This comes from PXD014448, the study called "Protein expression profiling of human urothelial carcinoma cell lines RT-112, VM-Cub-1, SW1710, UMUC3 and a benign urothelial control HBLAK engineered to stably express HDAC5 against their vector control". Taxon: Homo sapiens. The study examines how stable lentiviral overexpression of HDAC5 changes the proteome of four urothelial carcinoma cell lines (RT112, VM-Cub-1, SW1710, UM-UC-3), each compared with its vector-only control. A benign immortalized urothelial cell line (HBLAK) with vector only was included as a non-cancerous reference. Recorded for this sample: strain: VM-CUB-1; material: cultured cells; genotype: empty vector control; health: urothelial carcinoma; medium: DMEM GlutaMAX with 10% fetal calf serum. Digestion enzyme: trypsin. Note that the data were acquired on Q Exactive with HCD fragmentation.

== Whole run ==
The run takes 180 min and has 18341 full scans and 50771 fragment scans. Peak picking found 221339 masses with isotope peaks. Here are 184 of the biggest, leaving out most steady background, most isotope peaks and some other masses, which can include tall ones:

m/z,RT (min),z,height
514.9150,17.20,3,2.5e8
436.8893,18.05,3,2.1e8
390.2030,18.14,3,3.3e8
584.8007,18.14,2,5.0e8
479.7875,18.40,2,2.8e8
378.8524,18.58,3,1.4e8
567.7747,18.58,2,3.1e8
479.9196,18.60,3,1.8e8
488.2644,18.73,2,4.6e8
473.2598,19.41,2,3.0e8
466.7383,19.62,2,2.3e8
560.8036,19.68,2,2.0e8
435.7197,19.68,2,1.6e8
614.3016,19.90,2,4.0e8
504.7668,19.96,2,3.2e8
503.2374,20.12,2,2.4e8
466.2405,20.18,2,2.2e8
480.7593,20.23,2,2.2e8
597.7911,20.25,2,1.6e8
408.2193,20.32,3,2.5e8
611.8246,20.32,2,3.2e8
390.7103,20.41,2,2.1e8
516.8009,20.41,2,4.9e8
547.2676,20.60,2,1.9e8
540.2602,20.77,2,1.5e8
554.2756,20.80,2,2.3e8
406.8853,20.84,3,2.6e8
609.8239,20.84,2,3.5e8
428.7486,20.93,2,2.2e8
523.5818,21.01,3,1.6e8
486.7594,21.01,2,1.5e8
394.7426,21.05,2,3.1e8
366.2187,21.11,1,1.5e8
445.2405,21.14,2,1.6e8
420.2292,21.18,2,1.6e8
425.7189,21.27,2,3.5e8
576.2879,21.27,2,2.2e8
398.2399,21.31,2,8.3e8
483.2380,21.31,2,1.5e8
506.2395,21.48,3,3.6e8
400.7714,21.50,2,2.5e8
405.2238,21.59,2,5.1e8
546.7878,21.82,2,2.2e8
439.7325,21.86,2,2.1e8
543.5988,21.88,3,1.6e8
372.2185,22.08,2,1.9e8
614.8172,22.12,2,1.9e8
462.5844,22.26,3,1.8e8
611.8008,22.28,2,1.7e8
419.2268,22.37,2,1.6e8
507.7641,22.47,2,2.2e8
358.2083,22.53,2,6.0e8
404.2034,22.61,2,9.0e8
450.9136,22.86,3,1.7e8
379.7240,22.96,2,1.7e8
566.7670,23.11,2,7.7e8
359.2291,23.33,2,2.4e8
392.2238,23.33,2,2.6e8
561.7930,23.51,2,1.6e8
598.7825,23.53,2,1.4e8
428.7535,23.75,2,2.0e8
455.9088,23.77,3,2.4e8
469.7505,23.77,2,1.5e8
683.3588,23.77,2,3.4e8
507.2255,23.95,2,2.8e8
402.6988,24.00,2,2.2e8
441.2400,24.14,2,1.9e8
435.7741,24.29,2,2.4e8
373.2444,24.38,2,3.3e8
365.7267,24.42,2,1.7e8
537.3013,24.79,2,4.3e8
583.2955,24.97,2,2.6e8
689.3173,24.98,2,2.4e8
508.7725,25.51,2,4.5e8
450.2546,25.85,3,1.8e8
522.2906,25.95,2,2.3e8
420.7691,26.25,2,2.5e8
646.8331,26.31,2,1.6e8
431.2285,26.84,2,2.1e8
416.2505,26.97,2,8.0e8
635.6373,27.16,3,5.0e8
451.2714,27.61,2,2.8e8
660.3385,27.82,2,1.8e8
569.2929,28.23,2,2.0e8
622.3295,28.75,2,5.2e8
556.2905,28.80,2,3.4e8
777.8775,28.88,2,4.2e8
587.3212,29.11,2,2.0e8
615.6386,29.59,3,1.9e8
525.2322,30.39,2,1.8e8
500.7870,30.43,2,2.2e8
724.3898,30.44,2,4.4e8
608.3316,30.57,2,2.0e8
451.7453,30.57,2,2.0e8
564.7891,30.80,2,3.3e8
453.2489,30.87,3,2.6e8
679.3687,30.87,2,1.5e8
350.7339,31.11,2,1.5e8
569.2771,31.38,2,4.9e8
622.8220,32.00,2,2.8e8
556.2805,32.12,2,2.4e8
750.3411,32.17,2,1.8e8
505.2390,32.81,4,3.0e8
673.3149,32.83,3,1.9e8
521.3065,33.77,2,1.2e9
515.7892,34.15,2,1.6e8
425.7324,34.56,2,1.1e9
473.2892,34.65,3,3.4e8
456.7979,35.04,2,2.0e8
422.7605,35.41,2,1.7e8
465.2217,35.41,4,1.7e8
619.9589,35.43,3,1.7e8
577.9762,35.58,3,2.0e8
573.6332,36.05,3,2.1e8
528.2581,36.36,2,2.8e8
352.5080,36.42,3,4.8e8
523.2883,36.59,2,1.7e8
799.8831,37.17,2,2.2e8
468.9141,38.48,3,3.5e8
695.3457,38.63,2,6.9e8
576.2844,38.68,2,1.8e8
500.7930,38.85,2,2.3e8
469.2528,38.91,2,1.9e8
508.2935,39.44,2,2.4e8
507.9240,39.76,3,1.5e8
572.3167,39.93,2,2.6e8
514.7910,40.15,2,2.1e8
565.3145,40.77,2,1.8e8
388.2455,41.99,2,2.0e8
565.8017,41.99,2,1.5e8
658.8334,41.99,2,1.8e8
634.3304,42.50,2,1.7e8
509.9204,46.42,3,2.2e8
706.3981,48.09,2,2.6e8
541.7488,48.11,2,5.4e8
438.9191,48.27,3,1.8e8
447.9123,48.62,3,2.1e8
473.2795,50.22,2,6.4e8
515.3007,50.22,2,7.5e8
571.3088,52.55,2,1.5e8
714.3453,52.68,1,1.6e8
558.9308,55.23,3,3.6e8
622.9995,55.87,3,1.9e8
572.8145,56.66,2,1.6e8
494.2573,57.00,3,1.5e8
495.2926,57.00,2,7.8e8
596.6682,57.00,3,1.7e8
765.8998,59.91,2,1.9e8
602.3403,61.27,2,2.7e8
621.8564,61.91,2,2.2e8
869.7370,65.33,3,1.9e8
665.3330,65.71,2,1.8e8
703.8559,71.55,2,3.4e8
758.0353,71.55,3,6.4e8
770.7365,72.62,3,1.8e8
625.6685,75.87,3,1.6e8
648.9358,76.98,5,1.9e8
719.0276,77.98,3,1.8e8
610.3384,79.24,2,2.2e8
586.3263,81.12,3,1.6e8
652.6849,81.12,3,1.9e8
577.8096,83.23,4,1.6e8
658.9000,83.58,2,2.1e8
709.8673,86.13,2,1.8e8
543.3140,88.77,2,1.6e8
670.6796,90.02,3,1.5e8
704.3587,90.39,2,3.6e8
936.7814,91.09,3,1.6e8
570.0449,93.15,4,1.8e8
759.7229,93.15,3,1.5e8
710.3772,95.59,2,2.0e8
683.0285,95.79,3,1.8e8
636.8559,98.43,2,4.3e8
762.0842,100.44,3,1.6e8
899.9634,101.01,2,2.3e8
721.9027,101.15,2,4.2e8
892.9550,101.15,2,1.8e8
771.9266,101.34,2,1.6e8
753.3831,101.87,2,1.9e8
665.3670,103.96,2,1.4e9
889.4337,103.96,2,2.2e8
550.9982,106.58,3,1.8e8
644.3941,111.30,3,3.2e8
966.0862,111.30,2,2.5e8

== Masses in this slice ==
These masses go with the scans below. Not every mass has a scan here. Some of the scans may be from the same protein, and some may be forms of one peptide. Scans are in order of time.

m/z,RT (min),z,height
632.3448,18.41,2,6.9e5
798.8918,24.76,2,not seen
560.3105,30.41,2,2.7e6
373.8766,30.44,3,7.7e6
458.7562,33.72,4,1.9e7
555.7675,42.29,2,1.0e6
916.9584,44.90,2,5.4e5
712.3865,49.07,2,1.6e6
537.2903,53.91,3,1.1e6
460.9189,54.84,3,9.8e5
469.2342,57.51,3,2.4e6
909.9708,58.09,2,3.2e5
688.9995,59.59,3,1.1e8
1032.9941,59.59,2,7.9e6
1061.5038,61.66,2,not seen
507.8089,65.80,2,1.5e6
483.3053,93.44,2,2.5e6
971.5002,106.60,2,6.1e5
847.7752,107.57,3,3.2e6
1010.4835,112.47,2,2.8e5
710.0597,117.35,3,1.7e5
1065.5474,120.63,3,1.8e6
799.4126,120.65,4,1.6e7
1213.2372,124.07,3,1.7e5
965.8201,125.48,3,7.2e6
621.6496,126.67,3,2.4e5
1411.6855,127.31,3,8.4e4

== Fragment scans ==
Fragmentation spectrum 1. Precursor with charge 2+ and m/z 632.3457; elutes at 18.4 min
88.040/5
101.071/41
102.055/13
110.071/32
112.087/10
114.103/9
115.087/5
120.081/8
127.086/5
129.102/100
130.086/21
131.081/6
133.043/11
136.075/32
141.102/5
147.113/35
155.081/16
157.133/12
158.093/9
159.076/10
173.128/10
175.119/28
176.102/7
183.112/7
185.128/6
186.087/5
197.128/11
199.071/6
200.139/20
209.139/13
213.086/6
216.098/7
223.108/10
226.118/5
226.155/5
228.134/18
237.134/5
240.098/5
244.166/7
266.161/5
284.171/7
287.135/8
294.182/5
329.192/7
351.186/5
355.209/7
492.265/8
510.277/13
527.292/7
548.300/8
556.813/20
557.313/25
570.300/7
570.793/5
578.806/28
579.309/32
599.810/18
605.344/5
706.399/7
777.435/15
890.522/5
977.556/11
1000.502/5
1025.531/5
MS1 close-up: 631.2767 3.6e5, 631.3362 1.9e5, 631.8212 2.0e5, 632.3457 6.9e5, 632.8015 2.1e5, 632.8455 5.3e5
Top candidate: TGQSLATLHAHK [secure]
Protein: pre-mRNA 3' end processing protein WDR33 (WDR33, Q9C0J8)
Fragment annotation: 101.071: imm. Q, 110.071: imm. H, 129.102: y1-18, 130.086: y1-17, 131.081: a2, 147.113: y1, 159.076: b2, 266.161: y2-18, 284.171: y2, 287.135: b3, 355.209: y3, 492.265: y4, 706.399: y6, 777.435: y7, 890.522: y8, 977.556: y9

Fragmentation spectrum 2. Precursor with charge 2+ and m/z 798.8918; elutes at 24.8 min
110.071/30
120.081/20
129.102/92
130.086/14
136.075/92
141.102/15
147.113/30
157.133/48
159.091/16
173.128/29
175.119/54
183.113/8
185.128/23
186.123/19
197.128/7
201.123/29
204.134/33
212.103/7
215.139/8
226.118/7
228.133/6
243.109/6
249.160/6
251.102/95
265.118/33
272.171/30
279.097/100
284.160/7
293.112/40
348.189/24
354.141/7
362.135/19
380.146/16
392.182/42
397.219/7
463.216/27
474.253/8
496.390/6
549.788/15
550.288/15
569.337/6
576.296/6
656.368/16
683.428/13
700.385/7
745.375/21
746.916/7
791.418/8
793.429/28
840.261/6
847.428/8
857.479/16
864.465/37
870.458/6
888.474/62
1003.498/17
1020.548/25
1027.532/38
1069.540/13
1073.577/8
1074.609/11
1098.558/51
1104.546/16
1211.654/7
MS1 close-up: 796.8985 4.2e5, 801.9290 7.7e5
Top candidate: YESLTDPSKLD[+57.0215]SGK [outside chance]
Protein: Heat shock protein HSP 90-alpha (HSP90AA1, P07900) (or a close relative), if the peptide is right
Fragment annotation: 129.102: y1-18, 130.086: y1-17, 136.075: imm. Y, 147.113: y1, 186.123: y2-18, 204.134: y2, 265.118: a2, 293.112: b2, 362.135: b3-18, 380.146: b3, 463.216: y4, 576.296: y5, 791.418: y7, 870.458: y8-18, 888.474: y8, 1003.498: y9, 1104.546: y10

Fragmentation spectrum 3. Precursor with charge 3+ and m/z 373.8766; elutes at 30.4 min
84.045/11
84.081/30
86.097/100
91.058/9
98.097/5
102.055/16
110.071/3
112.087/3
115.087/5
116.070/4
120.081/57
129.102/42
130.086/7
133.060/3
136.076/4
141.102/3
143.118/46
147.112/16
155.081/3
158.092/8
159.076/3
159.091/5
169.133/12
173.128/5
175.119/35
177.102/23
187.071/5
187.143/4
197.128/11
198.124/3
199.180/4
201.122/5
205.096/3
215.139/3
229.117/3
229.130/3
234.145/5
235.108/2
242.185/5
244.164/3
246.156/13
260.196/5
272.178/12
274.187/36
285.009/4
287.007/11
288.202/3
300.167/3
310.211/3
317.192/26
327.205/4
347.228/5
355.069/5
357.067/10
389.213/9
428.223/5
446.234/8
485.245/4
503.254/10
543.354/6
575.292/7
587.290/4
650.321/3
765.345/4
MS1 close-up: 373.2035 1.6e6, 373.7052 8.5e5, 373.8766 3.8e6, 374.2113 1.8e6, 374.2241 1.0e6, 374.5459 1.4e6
Top candidate: LKIDFGEAAR [secure]
Protein: Guanine nucleotide-binding protein G(i) subunit alpha-3 (GNAI3, P08754)
Fragment annotation: 84.045: imm. E-18, 84.081: imm. K-17, 86.097: imm. L/I, 102.055: imm. E, 112.087: imm. R-17, 120.081: imm. F, 158.092: y1-17, 159.076: int GE-28, 169.133: b3-18^2+, 175.119: y1, 177.102: int FG-28, 187.071: int GE, 201.122: int ID-28, 205.096: int FG, 229.117: int ID, 229.130: y2-17, 242.185: b2, 246.156: y2, 300.167: y3-17, 317.192: y3, 428.223: y4-18, 446.234: y4, 485.245: y5-18, 503.254: y5, 650.321: y6, 765.345: y7

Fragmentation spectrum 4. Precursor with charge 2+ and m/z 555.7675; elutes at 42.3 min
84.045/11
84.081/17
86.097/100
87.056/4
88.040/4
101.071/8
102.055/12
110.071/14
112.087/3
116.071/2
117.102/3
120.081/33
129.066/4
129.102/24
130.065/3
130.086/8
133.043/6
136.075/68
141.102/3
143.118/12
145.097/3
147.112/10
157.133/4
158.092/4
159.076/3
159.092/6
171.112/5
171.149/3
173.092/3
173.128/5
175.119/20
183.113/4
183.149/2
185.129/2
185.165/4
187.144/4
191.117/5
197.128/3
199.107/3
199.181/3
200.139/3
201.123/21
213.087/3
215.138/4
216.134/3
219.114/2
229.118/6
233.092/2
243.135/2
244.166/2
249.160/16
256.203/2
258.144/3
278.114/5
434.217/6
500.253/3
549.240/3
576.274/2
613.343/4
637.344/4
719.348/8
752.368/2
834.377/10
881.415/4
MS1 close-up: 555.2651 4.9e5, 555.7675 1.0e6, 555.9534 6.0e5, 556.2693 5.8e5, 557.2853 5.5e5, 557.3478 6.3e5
Top candidate: YLDGLDVC[+57.0215]R [secure]
Protein: Vitamin K-dependent gamma-carboxylase (GGCX, P38435)
Fragment annotation: 86.097: imm. L/I, 88.040: imm. D, 112.087: imm. R-17, 133.043: imm. C(cam), 136.075: imm. Y, 143.118: int GL-28, 158.092: y1-17, 171.112: int GL, 175.119: y1, 201.123: int LD-28, 229.118: int LD, 249.160: a2, 434.217: y3, 549.240: y4, 719.348: y6, 834.377: y7

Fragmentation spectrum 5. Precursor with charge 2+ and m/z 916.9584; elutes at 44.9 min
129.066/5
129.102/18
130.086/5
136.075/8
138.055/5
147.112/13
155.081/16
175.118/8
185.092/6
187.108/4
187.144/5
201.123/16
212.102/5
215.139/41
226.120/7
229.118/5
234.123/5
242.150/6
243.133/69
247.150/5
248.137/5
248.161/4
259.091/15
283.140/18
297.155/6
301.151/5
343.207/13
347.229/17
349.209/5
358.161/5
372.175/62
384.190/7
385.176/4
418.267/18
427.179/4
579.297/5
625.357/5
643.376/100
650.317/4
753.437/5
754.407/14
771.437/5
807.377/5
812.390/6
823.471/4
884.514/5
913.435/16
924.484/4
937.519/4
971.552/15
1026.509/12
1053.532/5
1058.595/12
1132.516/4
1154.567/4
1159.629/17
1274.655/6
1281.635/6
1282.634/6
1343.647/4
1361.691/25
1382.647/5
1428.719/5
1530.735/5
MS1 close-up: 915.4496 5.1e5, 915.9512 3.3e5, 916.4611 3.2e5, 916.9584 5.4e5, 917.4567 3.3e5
Top candidate: IEEVSDTSSLQPQASLK isolated at M+1 [favoured]
Protein: RNA polymerase II-associated protein 3 (RPAP3, Q9H6T3), if the peptide is right
Fragment annotation: 129.102: y1-18, 130.086: y1-17, 147.112: y1, 187.108: int VS, 201.123: int SL, 215.139: a2, 226.120: int QP, 229.118: int EV, 242.150: int LQ, 243.133: b2, 259.091: int EE, 297.155: int PQA, 347.229: y3, 358.161: int EEV, 372.175: b3, 384.190: int PQAS, 418.267: y4, 643.376: y6, 754.407: y7-17, 771.437: y7, 884.514: y8, 971.552: y9, 1159.629: y11, 1274.655: y12, 1361.691: y13

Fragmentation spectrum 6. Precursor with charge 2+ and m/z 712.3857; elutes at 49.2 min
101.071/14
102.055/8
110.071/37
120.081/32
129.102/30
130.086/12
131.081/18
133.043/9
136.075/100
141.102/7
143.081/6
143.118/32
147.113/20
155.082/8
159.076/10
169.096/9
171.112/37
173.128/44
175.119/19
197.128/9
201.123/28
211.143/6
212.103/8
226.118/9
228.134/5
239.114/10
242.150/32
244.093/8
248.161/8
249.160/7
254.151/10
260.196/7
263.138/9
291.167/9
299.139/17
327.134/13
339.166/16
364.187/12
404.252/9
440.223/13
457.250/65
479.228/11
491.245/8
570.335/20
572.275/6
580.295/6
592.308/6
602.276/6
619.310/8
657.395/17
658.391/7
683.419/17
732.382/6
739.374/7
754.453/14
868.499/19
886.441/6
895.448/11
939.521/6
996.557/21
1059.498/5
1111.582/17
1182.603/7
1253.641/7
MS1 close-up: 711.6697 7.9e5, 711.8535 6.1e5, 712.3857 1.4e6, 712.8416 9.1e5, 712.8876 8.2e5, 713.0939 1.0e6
Top candidate: GIAADGANALLPANR [secure]
Protein: RNA polymerase II-associated protein 3 (RPAP3, Q9H6T3)
Fragment annotation: 143.118: a2, 171.112: b2, 175.119: y1, 242.150: b3, 244.093: int ADG, 440.223: y4-17, 457.250: y4, 570.335: y5, 683.419: y6, 754.453: y7, 868.499: y8, 996.557: y10, 1111.582: y11

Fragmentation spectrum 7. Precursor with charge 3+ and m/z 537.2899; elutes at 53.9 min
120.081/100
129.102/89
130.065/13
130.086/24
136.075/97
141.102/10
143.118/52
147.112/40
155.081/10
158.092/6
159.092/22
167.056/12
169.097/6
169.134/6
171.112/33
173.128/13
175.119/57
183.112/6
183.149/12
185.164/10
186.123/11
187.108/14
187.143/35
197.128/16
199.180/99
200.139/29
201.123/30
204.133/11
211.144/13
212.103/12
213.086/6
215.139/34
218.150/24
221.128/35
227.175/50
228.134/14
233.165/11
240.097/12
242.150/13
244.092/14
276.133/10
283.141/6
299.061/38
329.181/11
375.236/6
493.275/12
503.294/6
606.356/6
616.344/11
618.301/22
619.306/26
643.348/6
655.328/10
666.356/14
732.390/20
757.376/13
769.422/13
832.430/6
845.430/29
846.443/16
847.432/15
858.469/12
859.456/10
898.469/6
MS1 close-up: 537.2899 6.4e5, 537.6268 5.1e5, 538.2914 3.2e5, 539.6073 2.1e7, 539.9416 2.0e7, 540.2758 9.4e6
Top candidate: LGLQDGKEYLFQAK [secure]
Protein: Spectrin beta chain, non-erythrocytic 2 (SPTBN2, O15020)
Fragment annotation: 120.081: imm. F, 129.102: y1-18, 130.086: y1-17, 136.075: imm. Y, 143.118: a2, 147.112: y1, 171.112: b2, 200.139: y2-18, 201.123: y2-17, 218.150: y2, 329.181: y3-17, 493.275: y4, 606.356: y5, 655.328: y11-17^2+, 769.422: y6, 898.469: y7

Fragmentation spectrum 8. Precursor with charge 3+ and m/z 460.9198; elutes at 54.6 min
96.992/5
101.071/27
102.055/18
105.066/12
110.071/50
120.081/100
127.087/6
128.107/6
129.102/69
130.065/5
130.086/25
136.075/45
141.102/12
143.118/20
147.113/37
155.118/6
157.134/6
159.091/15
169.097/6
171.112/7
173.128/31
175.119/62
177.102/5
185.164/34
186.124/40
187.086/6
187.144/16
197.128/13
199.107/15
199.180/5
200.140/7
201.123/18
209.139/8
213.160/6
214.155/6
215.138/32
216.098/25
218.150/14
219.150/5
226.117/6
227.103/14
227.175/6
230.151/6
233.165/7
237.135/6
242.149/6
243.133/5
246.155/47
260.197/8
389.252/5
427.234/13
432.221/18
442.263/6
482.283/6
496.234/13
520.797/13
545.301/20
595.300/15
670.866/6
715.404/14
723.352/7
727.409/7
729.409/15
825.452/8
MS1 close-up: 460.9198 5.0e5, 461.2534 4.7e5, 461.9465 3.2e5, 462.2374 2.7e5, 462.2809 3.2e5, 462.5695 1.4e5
Top candidate: HVGMAVAGLLADAR [secure]
Protein: Proteasome subunit alpha type-3 (PSMA3, P25788)
Fragment annotation: 110.071: imm. H, 175.119: y1, 209.139: a2, 237.135: b2, 242.149: int AVA, 246.155: y2, 432.221: y4, 496.234: b5, 545.301: y5, 595.300: b6, 715.404: y7, 723.352: b8

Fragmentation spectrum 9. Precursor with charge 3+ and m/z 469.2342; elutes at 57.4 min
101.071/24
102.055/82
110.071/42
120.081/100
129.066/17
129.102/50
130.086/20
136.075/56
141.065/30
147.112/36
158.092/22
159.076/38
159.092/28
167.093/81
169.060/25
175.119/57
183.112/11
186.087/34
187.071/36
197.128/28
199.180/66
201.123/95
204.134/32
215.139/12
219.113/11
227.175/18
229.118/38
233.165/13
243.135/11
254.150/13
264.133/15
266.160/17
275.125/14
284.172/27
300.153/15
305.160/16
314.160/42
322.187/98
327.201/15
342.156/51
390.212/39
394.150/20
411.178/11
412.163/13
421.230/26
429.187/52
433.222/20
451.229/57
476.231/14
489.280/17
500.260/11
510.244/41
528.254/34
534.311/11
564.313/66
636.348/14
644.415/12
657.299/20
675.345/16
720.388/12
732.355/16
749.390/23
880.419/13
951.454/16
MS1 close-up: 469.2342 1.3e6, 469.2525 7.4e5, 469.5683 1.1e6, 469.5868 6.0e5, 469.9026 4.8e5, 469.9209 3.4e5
Top candidate: [+57.0215]-HFSVEGQLEFR [uncertain] / H[+57.0215]FSVEGQLEFR [outside chance]
Protein: Heat shock protein HSP 90-alpha (HSP90AA1, P07900) (or a close relative), if the peptide is right
Fragment annotation, assuming the first: 101.071: imm. Q, 102.055: imm. E, 110.071: imm. H, 120.081: imm. F, 158.092: y1-17, 159.076: int EG-28, 167.093: a1, 169.060: int EG-18, 175.119: y1, 186.087: int GQ, 187.071: int EG, 201.123: int VE-28, 215.139: int LE-28, 229.118: int VE, 243.135: int LE, 305.160: y2-17, 314.160: a2, 322.187: y2, 342.156: b2, 411.178: b3-18, 429.187: b3, 433.222: y3-18, 451.229: y3, 500.260: a4, 510.244: b4-18, 528.254: b4, 564.313: y4, 657.299: b5, 675.345: y5-17, 749.390: y6

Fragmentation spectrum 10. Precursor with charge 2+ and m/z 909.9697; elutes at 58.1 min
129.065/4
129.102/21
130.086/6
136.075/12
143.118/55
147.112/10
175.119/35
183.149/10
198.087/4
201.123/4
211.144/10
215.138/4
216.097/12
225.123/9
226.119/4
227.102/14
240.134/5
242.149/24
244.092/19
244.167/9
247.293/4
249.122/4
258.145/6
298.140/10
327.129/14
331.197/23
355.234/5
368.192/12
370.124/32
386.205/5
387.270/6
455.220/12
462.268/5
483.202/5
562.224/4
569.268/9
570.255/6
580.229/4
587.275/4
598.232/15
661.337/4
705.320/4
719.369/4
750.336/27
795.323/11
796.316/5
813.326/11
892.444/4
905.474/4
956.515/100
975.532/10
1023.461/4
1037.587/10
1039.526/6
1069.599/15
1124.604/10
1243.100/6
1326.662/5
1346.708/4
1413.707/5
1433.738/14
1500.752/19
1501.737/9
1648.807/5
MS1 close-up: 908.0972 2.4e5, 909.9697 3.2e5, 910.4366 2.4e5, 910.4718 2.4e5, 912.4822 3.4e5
Top candidate: [+57.0215]-ISQSNYIPTQQDVLR [probable]
Protein: Guanine nucleotide-binding protein G(i) subunit alpha-3 (GNAI3, P08754)
Fragment annotation: 136.075: imm. Y, 143.118: a1, 175.119: y1, 183.149: int IP-28, 198.087: int SQ-18, 211.144: int IP, 216.097: int SQ, 240.134: b2-18, 244.092: int QD, 258.145: b2, 368.192: b3-18, 386.205: b3, 387.270: y3, 455.220: b4-18, 569.268: b5-18, 570.255: b5-17, 587.275: b5, 750.336: b6, 956.515: y8, 1069.599: y9, 1346.708: y11, 1433.738: y12, 1648.807: y14

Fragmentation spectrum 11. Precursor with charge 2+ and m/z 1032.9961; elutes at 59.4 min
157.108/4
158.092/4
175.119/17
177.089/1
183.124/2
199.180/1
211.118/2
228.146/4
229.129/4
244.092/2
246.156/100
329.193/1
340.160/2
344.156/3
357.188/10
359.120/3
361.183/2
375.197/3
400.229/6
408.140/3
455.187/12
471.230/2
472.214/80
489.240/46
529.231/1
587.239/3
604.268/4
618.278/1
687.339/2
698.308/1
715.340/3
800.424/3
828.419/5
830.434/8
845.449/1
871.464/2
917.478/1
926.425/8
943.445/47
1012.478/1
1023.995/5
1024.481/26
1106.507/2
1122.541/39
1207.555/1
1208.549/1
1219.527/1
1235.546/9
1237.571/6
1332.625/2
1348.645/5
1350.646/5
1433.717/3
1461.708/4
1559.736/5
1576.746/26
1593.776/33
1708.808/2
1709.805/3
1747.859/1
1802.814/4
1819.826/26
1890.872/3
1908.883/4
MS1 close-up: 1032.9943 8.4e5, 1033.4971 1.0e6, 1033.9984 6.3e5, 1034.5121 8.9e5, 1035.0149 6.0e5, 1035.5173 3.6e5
Top candidate: RAEDGSVIDYELIDQDAR [secure]
Protein: Annexin A2 (ANXA2, P07355)
Fragment annotation: 157.108: y1-18, 158.092: y1-17, 175.119: y1, 211.118: b2-17, 228.146: b2, 229.129: y2-17, 244.092: int DQ, 246.156: y2, 329.193: a3, 340.160: b3-17, 344.156: y3-17, 357.188: b3, 359.120: int DQD, 361.183: y3, 408.140: int DYE, 455.187: b4-17, 471.230: y4-18, 472.214: b4, 489.240: y4, 529.231: b5, 587.239: y5-17, 604.268: y5, 618.278: b11^2+, 687.339: a7, 698.308: b7-17, 715.340: b7, 800.424: a8, 828.419: b8, 830.434: y7, 926.425: b9-17, 943.445: b9, 1023.995: parent-18^2+, 1024.481: parent-17^2+, 1106.507: b10, 1122.541: y9, 1207.555: a11, 1208.549: a11 isotope, 1235.546: b11, 1237.571: y10, 1332.625: y11-18, 1348.645: b12, 1350.646: y11, 1433.717: a13, 1461.708: b13, 1559.736: b14-17, 1576.746: b14, 1593.776: y14, 1708.808: y15, 1709.805: y15 isotope, 1802.814: b16-17, 1819.826: b16, 1890.872: b17, 1908.883: y17

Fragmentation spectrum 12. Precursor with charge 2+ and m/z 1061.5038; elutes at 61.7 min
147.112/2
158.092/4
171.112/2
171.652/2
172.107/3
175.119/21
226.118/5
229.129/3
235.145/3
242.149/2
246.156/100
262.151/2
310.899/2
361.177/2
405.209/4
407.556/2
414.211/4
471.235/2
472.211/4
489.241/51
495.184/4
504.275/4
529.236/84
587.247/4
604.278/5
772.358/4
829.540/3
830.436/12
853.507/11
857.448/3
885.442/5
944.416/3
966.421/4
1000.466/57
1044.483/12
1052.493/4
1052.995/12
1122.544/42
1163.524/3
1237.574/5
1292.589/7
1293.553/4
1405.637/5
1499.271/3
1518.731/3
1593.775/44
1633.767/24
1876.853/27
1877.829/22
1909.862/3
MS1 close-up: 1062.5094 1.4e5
Against scan 11, the neutral mass is about 57.02 Da heavier. Recurring here: that scan's y1, y2, y4, y7, y9, y10 and y14. Moved by the same mass: that scan's b3 to 414.211, b4 to 529.236, b7 to 772.358, b8 to 885.442, b9 to 1000.466.
Top candidate: [+57.0215]-RAEDGSVIDYELIDQDAR [favoured]
Protein: Annexin A2 (ANXA2, P07355), if the peptide is right
Fragment annotation: 158.092: y1-17, 175.119: y1, 229.129: y2-17, 246.156: y2, 414.211: b3, 471.235: y4-18, 472.211: y4-17, 489.241: y4, 529.236: b4, 587.247: y5-17, 772.358: b7, 830.436: y7, 857.448: a8, 885.442: b8, 1000.466: b9, 1052.493: parent-18^2+, 1052.995: parent-17^2+, 1122.544: y9, 1163.524: b10, 1237.574: y10, 1518.731: b13, 1593.775: y14, 1633.767: b14, 1876.853: b16

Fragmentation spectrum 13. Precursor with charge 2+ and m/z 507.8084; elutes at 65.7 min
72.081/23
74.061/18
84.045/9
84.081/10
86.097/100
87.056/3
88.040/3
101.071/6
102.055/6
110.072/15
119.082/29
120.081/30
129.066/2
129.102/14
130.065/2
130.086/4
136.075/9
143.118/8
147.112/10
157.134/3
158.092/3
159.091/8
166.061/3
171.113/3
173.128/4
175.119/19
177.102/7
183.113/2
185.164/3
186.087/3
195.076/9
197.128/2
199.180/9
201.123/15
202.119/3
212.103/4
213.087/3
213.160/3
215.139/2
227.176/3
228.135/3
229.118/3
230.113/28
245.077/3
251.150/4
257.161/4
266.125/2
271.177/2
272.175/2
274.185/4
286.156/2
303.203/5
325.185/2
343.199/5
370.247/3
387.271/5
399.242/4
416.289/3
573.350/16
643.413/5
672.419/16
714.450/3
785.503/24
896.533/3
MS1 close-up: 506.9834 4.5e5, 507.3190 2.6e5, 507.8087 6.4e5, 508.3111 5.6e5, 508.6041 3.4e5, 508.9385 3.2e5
Top candidate: TQLVWLVR [secure]
Protein: Integrator complex subunit 3 (INTS3, Q68E01)
Fragment annotation: 72.081: imm. V, 74.061: a1, 84.045: imm. Q-17, 86.097: imm. L/I, 101.071: imm. Q, 158.092: y1-17, 159.091: imm. W, 175.119: y1, 185.164: int LV-28, 202.119: a2, 212.103: b2-18, 213.087: b2-17, 213.160: int LV, 230.113: b2, 257.161: y2-17, 274.185: y2, 286.156: int VW, 325.185: b3-18, 343.199: b3, 370.247: y3-17, 387.271: y3, 573.350: y4, 672.419: y5, 785.503: y6, 896.533: y7-17

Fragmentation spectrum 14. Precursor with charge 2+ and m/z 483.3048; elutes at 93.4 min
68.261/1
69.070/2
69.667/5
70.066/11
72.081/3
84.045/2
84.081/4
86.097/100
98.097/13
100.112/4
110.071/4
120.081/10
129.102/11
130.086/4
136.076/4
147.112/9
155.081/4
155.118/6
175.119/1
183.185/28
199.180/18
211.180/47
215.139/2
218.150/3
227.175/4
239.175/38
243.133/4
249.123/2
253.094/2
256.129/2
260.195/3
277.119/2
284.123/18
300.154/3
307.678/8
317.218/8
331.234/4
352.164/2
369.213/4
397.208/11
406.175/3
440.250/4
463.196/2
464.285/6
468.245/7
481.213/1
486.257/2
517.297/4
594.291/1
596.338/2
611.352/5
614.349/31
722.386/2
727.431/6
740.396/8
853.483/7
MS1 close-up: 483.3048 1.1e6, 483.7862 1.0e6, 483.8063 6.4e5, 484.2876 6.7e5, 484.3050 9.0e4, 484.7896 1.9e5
Top candidate: unidentified

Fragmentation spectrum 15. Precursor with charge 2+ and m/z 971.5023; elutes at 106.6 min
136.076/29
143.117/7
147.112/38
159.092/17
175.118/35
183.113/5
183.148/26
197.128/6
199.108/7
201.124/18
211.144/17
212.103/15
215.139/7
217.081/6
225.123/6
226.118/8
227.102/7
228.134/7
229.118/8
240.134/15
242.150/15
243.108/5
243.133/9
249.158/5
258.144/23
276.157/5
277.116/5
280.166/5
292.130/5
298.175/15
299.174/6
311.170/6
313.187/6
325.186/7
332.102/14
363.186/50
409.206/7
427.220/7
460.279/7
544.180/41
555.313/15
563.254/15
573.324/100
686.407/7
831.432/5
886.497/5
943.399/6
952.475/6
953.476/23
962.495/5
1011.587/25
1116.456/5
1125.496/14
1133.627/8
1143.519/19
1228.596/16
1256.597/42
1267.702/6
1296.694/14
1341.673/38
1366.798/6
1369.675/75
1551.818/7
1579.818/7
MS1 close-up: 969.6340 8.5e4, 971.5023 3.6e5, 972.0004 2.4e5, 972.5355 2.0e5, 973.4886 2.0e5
Top candidate: no peptide assigned

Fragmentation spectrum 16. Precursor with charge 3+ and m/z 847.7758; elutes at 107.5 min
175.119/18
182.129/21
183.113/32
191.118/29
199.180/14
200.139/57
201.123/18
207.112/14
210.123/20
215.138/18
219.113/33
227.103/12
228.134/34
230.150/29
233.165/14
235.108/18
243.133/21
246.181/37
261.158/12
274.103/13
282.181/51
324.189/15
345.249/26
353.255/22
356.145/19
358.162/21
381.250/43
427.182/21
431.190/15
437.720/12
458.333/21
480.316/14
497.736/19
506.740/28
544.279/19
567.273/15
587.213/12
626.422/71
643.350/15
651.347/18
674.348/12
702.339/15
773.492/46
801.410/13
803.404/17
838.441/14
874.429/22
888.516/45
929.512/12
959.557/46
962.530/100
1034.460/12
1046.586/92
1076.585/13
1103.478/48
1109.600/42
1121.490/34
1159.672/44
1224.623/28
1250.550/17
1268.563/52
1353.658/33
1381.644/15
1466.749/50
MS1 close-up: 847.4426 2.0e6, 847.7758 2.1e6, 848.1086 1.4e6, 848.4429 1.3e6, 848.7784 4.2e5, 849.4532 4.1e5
Top candidate: no peptide assigned
Several fragments fit a peptide of similar m/z: QVLEDFPTISLEFR, 2+, precursor 847.44. Ions: 175.119: y1, 228.134: b2, 651.347: y5, 962.530: y8, 1109.600: y9, 1224.623: y10, 1466.749: y12

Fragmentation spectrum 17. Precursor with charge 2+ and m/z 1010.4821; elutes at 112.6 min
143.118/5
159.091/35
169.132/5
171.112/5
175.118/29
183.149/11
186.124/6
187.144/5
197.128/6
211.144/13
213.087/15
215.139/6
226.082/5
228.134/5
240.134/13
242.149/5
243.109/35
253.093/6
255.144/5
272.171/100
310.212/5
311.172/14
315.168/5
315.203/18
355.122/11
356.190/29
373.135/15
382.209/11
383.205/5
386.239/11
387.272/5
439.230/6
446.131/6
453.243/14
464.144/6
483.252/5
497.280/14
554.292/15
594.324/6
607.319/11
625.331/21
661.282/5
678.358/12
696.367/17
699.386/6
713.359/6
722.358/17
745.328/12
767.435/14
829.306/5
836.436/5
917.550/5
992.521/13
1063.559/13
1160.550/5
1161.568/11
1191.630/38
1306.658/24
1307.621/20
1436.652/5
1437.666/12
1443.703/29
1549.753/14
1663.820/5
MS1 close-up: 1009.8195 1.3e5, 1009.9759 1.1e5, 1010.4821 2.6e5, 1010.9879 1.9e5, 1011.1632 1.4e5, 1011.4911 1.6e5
Top candidate: SDC[+57.0215]TIHDGAAGVHFIYTR [probable]
Protein: Heterogeneous nuclear ribonucleoprotein F (HNRNPF, P52597)
Fragment annotation: 175.118: y1, 228.134: int AGV, 439.230: y3, 446.131: b4-18, 464.144: b4, 661.282: b13^2+, 699.386: y5, 713.359: y13-18^2+, 722.358: y13^2+, 829.306: b7, 836.436: y6, 992.521: y8, 1063.559: y9, 1191.630: y11, 1306.658: y12, 1443.703: y13

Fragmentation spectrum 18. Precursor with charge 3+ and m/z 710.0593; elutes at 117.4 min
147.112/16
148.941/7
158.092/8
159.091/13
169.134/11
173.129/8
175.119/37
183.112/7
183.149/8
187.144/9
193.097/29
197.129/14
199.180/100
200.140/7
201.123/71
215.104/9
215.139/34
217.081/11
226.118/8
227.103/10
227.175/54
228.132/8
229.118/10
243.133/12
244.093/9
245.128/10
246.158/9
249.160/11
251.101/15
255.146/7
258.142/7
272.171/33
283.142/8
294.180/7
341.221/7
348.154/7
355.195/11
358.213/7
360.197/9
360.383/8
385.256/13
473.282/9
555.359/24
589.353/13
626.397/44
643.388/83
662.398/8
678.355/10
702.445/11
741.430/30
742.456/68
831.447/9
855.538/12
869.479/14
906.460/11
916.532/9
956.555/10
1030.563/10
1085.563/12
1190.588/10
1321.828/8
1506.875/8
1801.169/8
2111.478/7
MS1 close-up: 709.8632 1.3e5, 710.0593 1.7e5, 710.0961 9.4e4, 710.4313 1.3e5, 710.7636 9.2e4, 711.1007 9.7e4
Top candidate: LLLQDTFLVTDQDAGLLPR [secure]
Protein: Triple functional domain protein (TRIO, O75962)
Fragment annotation: 158.092: y1-17, 175.119: y1, 199.180: a2, 227.175: b2, 244.093: int DAG, 255.146: y2-17, 272.171: y2, 385.256: y3, 555.359: y5, 626.397: y6, 741.430: y7, 831.447: b7, 869.479: y8, 1085.563: y10
Probable second peptide in the scan: LLPEKLTIYTTLVGLLNAR, 3+, precursor 710.10. Ions: 360.197: y3, 473.282: y4, 643.388: y6, 742.456: y7, 855.538: y8

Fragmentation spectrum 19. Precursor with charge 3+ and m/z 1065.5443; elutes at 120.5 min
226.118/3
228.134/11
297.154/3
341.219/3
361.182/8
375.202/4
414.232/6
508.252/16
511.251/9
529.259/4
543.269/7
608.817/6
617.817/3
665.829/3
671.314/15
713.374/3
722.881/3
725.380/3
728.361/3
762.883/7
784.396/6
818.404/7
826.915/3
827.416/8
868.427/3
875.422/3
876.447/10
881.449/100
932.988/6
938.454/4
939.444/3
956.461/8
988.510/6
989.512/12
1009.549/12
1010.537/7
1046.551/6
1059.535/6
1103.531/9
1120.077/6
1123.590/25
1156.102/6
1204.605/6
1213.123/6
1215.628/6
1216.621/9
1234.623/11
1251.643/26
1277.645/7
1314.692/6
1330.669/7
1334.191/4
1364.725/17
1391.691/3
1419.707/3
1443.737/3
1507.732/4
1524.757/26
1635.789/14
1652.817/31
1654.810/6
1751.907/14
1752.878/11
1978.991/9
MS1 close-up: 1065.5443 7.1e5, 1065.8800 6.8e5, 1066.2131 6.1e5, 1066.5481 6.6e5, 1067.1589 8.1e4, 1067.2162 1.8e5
Top candidate: EVKGDLENAFLNLVQC[+57.0215]IQNKPLYFADR [secure]
Protein: Annexin A2 (ANXA2, P07355)
Fragment annotation: 228.134: int LN, 341.219: int LNL, 361.182: y3, 375.202: int FLN, 414.232: b4, 508.252: y4, 511.251: b5-18, 529.259: b5, 543.269: b10-18^2+, 608.817: b11^2+, 617.817: y10-17^2+, 665.829: b12^2+, 671.314: y5, 713.374: b13-18^2+, 762.883: y12^2+, 784.396: y6, 818.404: y13-17^2+, 826.915: y13^2+, 827.416: b15-17^2+, 876.447: y14^2+, 881.449: y7, 932.988: y15^2+, 938.454: b9-18, 939.444: b9-17, 956.461: b9, 989.512: y25^3+, 1009.549: y8, 1046.551: y17^2+, 1059.535: parent-18^3+, 1103.531: b10, 1120.077: y18^2+, 1123.590: y9, 1216.621: b11, 1234.623: y10-17, 1251.643: y10, 1330.669: b12, 1364.725: y11, 1419.707: y24^2+, 1443.737: b13, 1507.732: y12-17, 1524.757: y12, 1635.789: y13-17, 1652.817: y13, 1751.907: y14, 1978.991: y16

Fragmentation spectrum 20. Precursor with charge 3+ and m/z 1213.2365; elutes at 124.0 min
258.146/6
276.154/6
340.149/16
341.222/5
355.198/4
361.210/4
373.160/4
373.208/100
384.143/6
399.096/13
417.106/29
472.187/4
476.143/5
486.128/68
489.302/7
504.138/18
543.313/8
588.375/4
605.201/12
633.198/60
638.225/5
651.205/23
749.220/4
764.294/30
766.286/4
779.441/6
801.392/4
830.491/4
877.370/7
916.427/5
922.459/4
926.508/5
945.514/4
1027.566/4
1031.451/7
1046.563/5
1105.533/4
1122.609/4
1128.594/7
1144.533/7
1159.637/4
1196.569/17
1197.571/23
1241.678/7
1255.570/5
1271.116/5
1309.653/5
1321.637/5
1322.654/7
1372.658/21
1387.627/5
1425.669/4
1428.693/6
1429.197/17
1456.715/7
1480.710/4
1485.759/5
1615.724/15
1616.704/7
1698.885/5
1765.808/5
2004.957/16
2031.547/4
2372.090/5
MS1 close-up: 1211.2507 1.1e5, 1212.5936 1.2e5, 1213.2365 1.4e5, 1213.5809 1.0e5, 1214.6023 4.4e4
Top candidate: no peptide assigned

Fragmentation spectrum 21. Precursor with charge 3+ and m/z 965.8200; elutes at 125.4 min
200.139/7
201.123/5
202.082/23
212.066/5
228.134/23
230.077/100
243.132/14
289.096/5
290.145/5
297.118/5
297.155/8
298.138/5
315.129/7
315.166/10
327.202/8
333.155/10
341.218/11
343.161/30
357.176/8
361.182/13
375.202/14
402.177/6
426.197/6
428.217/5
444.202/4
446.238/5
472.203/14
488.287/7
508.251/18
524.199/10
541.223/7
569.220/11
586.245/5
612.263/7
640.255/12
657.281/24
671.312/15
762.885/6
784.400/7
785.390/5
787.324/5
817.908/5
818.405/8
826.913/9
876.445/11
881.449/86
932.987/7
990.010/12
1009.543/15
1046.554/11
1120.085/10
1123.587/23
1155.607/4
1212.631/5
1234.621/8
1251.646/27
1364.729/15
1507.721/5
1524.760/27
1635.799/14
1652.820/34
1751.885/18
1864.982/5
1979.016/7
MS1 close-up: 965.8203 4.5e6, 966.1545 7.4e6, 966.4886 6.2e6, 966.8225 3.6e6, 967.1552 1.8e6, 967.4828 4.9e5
Against scan 19, the neutral mass is about 299.17 Da lighter. Shared peaks include scan 19's y13, y13^2+, y14, y14^2+, y15^2+, y16, y17^2+ and y18^2+. Moved by the same mass: scan 19's b9 to 657.281 (b6 here).
Top candidate: [+57.0215]-GDLENAFLNLVQC[+57.0215]IQNKPLYFADR [favoured]
Protein: Annexin A2 (ANXA2, P07355), if the peptide is right
Fragment annotation: 200.139: int LN-28, 202.082: a2, 212.066: b2-18, 228.134: int LN, 230.077: b2, 243.132: int LE, 289.096: int QC[+57.0215], 290.145: y2, 297.118: int ENA-18, 315.129: int ENA, 315.166: a3, 327.202: int NLV, 333.155: int NAF, 341.218: int LNL, 343.161: b3, 357.176: int LEN, 361.182: y3, 375.202: int FLN, 402.177: int QC[+57.0215]I, 428.217: int LENA, 446.238: int NAFL, 472.203: b4, 488.287: int FLNL, 508.251: y4, 569.220: b5-17, 586.245: b5, 640.255: b6-17, 657.281: b6, 671.312: y5, 762.885: y12^2+, 784.400: y6, 787.324: b7-17, 817.908: y13-18^2+, 818.405: y13-17^2+, 826.913: y13^2+, 876.445: y14^2+, 881.449: y7, 932.987: y15^2+, 990.010: y16^2+, 1009.543: y8, 1046.554: y17^2+, 1120.085: y18^2+, 1123.587: y9, 1155.607: y19^2+, 1212.631: y20^2+, 1234.621: y10-17, 1251.646: y10, 1364.729: y11, 1507.721: y12-17, 1524.760: y12, 1635.799: y13-17, 1652.820: y13, 1751.885: y14, 1864.982: y15, 1979.016: y16

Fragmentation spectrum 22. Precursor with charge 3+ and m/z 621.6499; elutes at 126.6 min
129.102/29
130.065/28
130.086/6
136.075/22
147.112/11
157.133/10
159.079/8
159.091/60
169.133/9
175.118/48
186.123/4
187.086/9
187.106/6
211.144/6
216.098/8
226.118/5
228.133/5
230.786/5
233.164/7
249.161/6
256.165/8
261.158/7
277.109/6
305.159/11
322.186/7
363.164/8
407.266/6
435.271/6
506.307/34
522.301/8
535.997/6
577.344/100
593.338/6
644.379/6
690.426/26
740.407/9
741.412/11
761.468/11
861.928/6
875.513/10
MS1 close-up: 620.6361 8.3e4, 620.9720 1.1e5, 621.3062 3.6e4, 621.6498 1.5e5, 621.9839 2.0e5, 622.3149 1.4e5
Top candidate: DKGWWWENAIAALFR [secure]
Protein: N-acylethanolamine-hydrolyzing acid amidase (NAAA, Q02083)
Fragment annotation: 159.091: imm. W, 175.118: y1, 186.123: int KG, 226.118: b2-18, 233.164: int LF-28, 256.165: int AIA, 261.158: int LF, 305.159: y2-17, 322.186: y2, 435.271: y3, 506.307: y4, 577.344: y5, 690.426: y6, 761.468: y7, 875.513: y8

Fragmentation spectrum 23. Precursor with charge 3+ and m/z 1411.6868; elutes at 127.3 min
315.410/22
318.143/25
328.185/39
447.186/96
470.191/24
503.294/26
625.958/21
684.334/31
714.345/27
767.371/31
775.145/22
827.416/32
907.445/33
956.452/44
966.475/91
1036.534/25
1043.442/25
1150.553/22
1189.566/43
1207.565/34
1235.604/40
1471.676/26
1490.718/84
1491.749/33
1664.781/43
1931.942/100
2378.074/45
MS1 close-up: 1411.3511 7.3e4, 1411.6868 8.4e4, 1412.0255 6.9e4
Top candidate: VLDIQEEEPSIWAETIPYGEPGISSPVSGGWDTSTWGLK isolated at M+2 [probable]
Protein: TATA element modulatory factor (TMF1, P82094)
Fragment annotation: 318.143: int PYG, 328.185: b3, 447.186: int PYGE, 503.294: y4, 684.334: int PSIWAE, 827.416: b7, 907.445: y8, 956.452: b8, 966.475: y19^2+, 1150.553: y10, 1189.566: y23^2+, 1207.565: y11, 1235.604: b11-18, 1490.718: y14, 1664.781: y16, 1931.942: y19

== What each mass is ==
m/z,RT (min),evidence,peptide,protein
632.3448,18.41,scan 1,TGQSLATLHAHK,WDR33
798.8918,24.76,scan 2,YESLTDPSKLD[+57.0215]SGK (only a guess),"HSP90AA1 (or a close relative), if the peptide is right"
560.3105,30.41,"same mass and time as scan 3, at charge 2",LKIDFGEAAR,GNAI3
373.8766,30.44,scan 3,LKIDFGEAAR,GNAI3
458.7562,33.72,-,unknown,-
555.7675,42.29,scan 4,YLDGLDVC[+57.0215]R,GGCX
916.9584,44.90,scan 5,IEEVSDTSSLQPQASLK isolated at M+1 (uncertain),"RPAP3, if the peptide is right"
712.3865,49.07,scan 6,GIAADGANALLPANR,RPAP3
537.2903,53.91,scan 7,LGLQDGKEYLFQAK,SPTBN2
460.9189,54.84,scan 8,HVGMAVAGLLADAR,PSMA3
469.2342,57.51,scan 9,[+57.0215]-HFSVEGQLEFR (uncertain),"HSP90AA1 (or a close relative), if the peptide is right"
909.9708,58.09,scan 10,[+57.0215]-ISQSNYIPTQQDVLR,GNAI3
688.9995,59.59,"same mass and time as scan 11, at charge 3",RAEDGSVIDYELIDQDAR,ANXA2
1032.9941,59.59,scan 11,RAEDGSVIDYELIDQDAR,ANXA2
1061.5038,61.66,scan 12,[+57.0215]-RAEDGSVIDYELIDQDAR (uncertain),"ANXA2, if the peptide is right"
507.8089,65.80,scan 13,TQLVWLVR,INTS3
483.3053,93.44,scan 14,unknown,-
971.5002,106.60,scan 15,unknown,-
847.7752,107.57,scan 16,unknown,-
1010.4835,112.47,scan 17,SDC[+57.0215]TIHDGAAGVHFIYTR,HNRNPF
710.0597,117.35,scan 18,LLLQDTFLVTDQDAGLLPR,TRIO
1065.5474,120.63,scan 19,EVKGDLENAFLNLVQC[+57.0215]IQNKPLYFADR,ANXA2
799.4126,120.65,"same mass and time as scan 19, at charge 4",EVKGDLENAFLNLVQC[+57.0215]IQNKPLYFADR,ANXA2
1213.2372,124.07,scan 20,unknown,-
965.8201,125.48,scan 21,[+57.0215]-GDLENAFLNLVQC[+57.0215]IQNKPLYFADR (uncertain),"ANXA2, if the peptide is right"
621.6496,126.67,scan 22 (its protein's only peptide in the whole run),DKGWWWENAIAALFR,NAAA (rests on one peptide)
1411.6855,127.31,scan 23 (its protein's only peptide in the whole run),VLDIQEEEPSIWAETIPYGEPGISSPVSGGWDTSTWGLK isolated at M+2,TMF1 (rests on one peptide)

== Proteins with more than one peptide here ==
- Scans 3 and 10: 2 peptides of Guanine nucleotide-binding protein G(i) subunit alpha-3 (GNAI3, P08754). These scans cover residues 91-100 and 162-176 of its 354 residues.
- Scans 11 and 19: 2 peptides of Annexin A2 (ANXA2, P07355). These scans cover residues 179-196 and 247-273 of its 339 residues. Scans 12 and 21 may belong here too.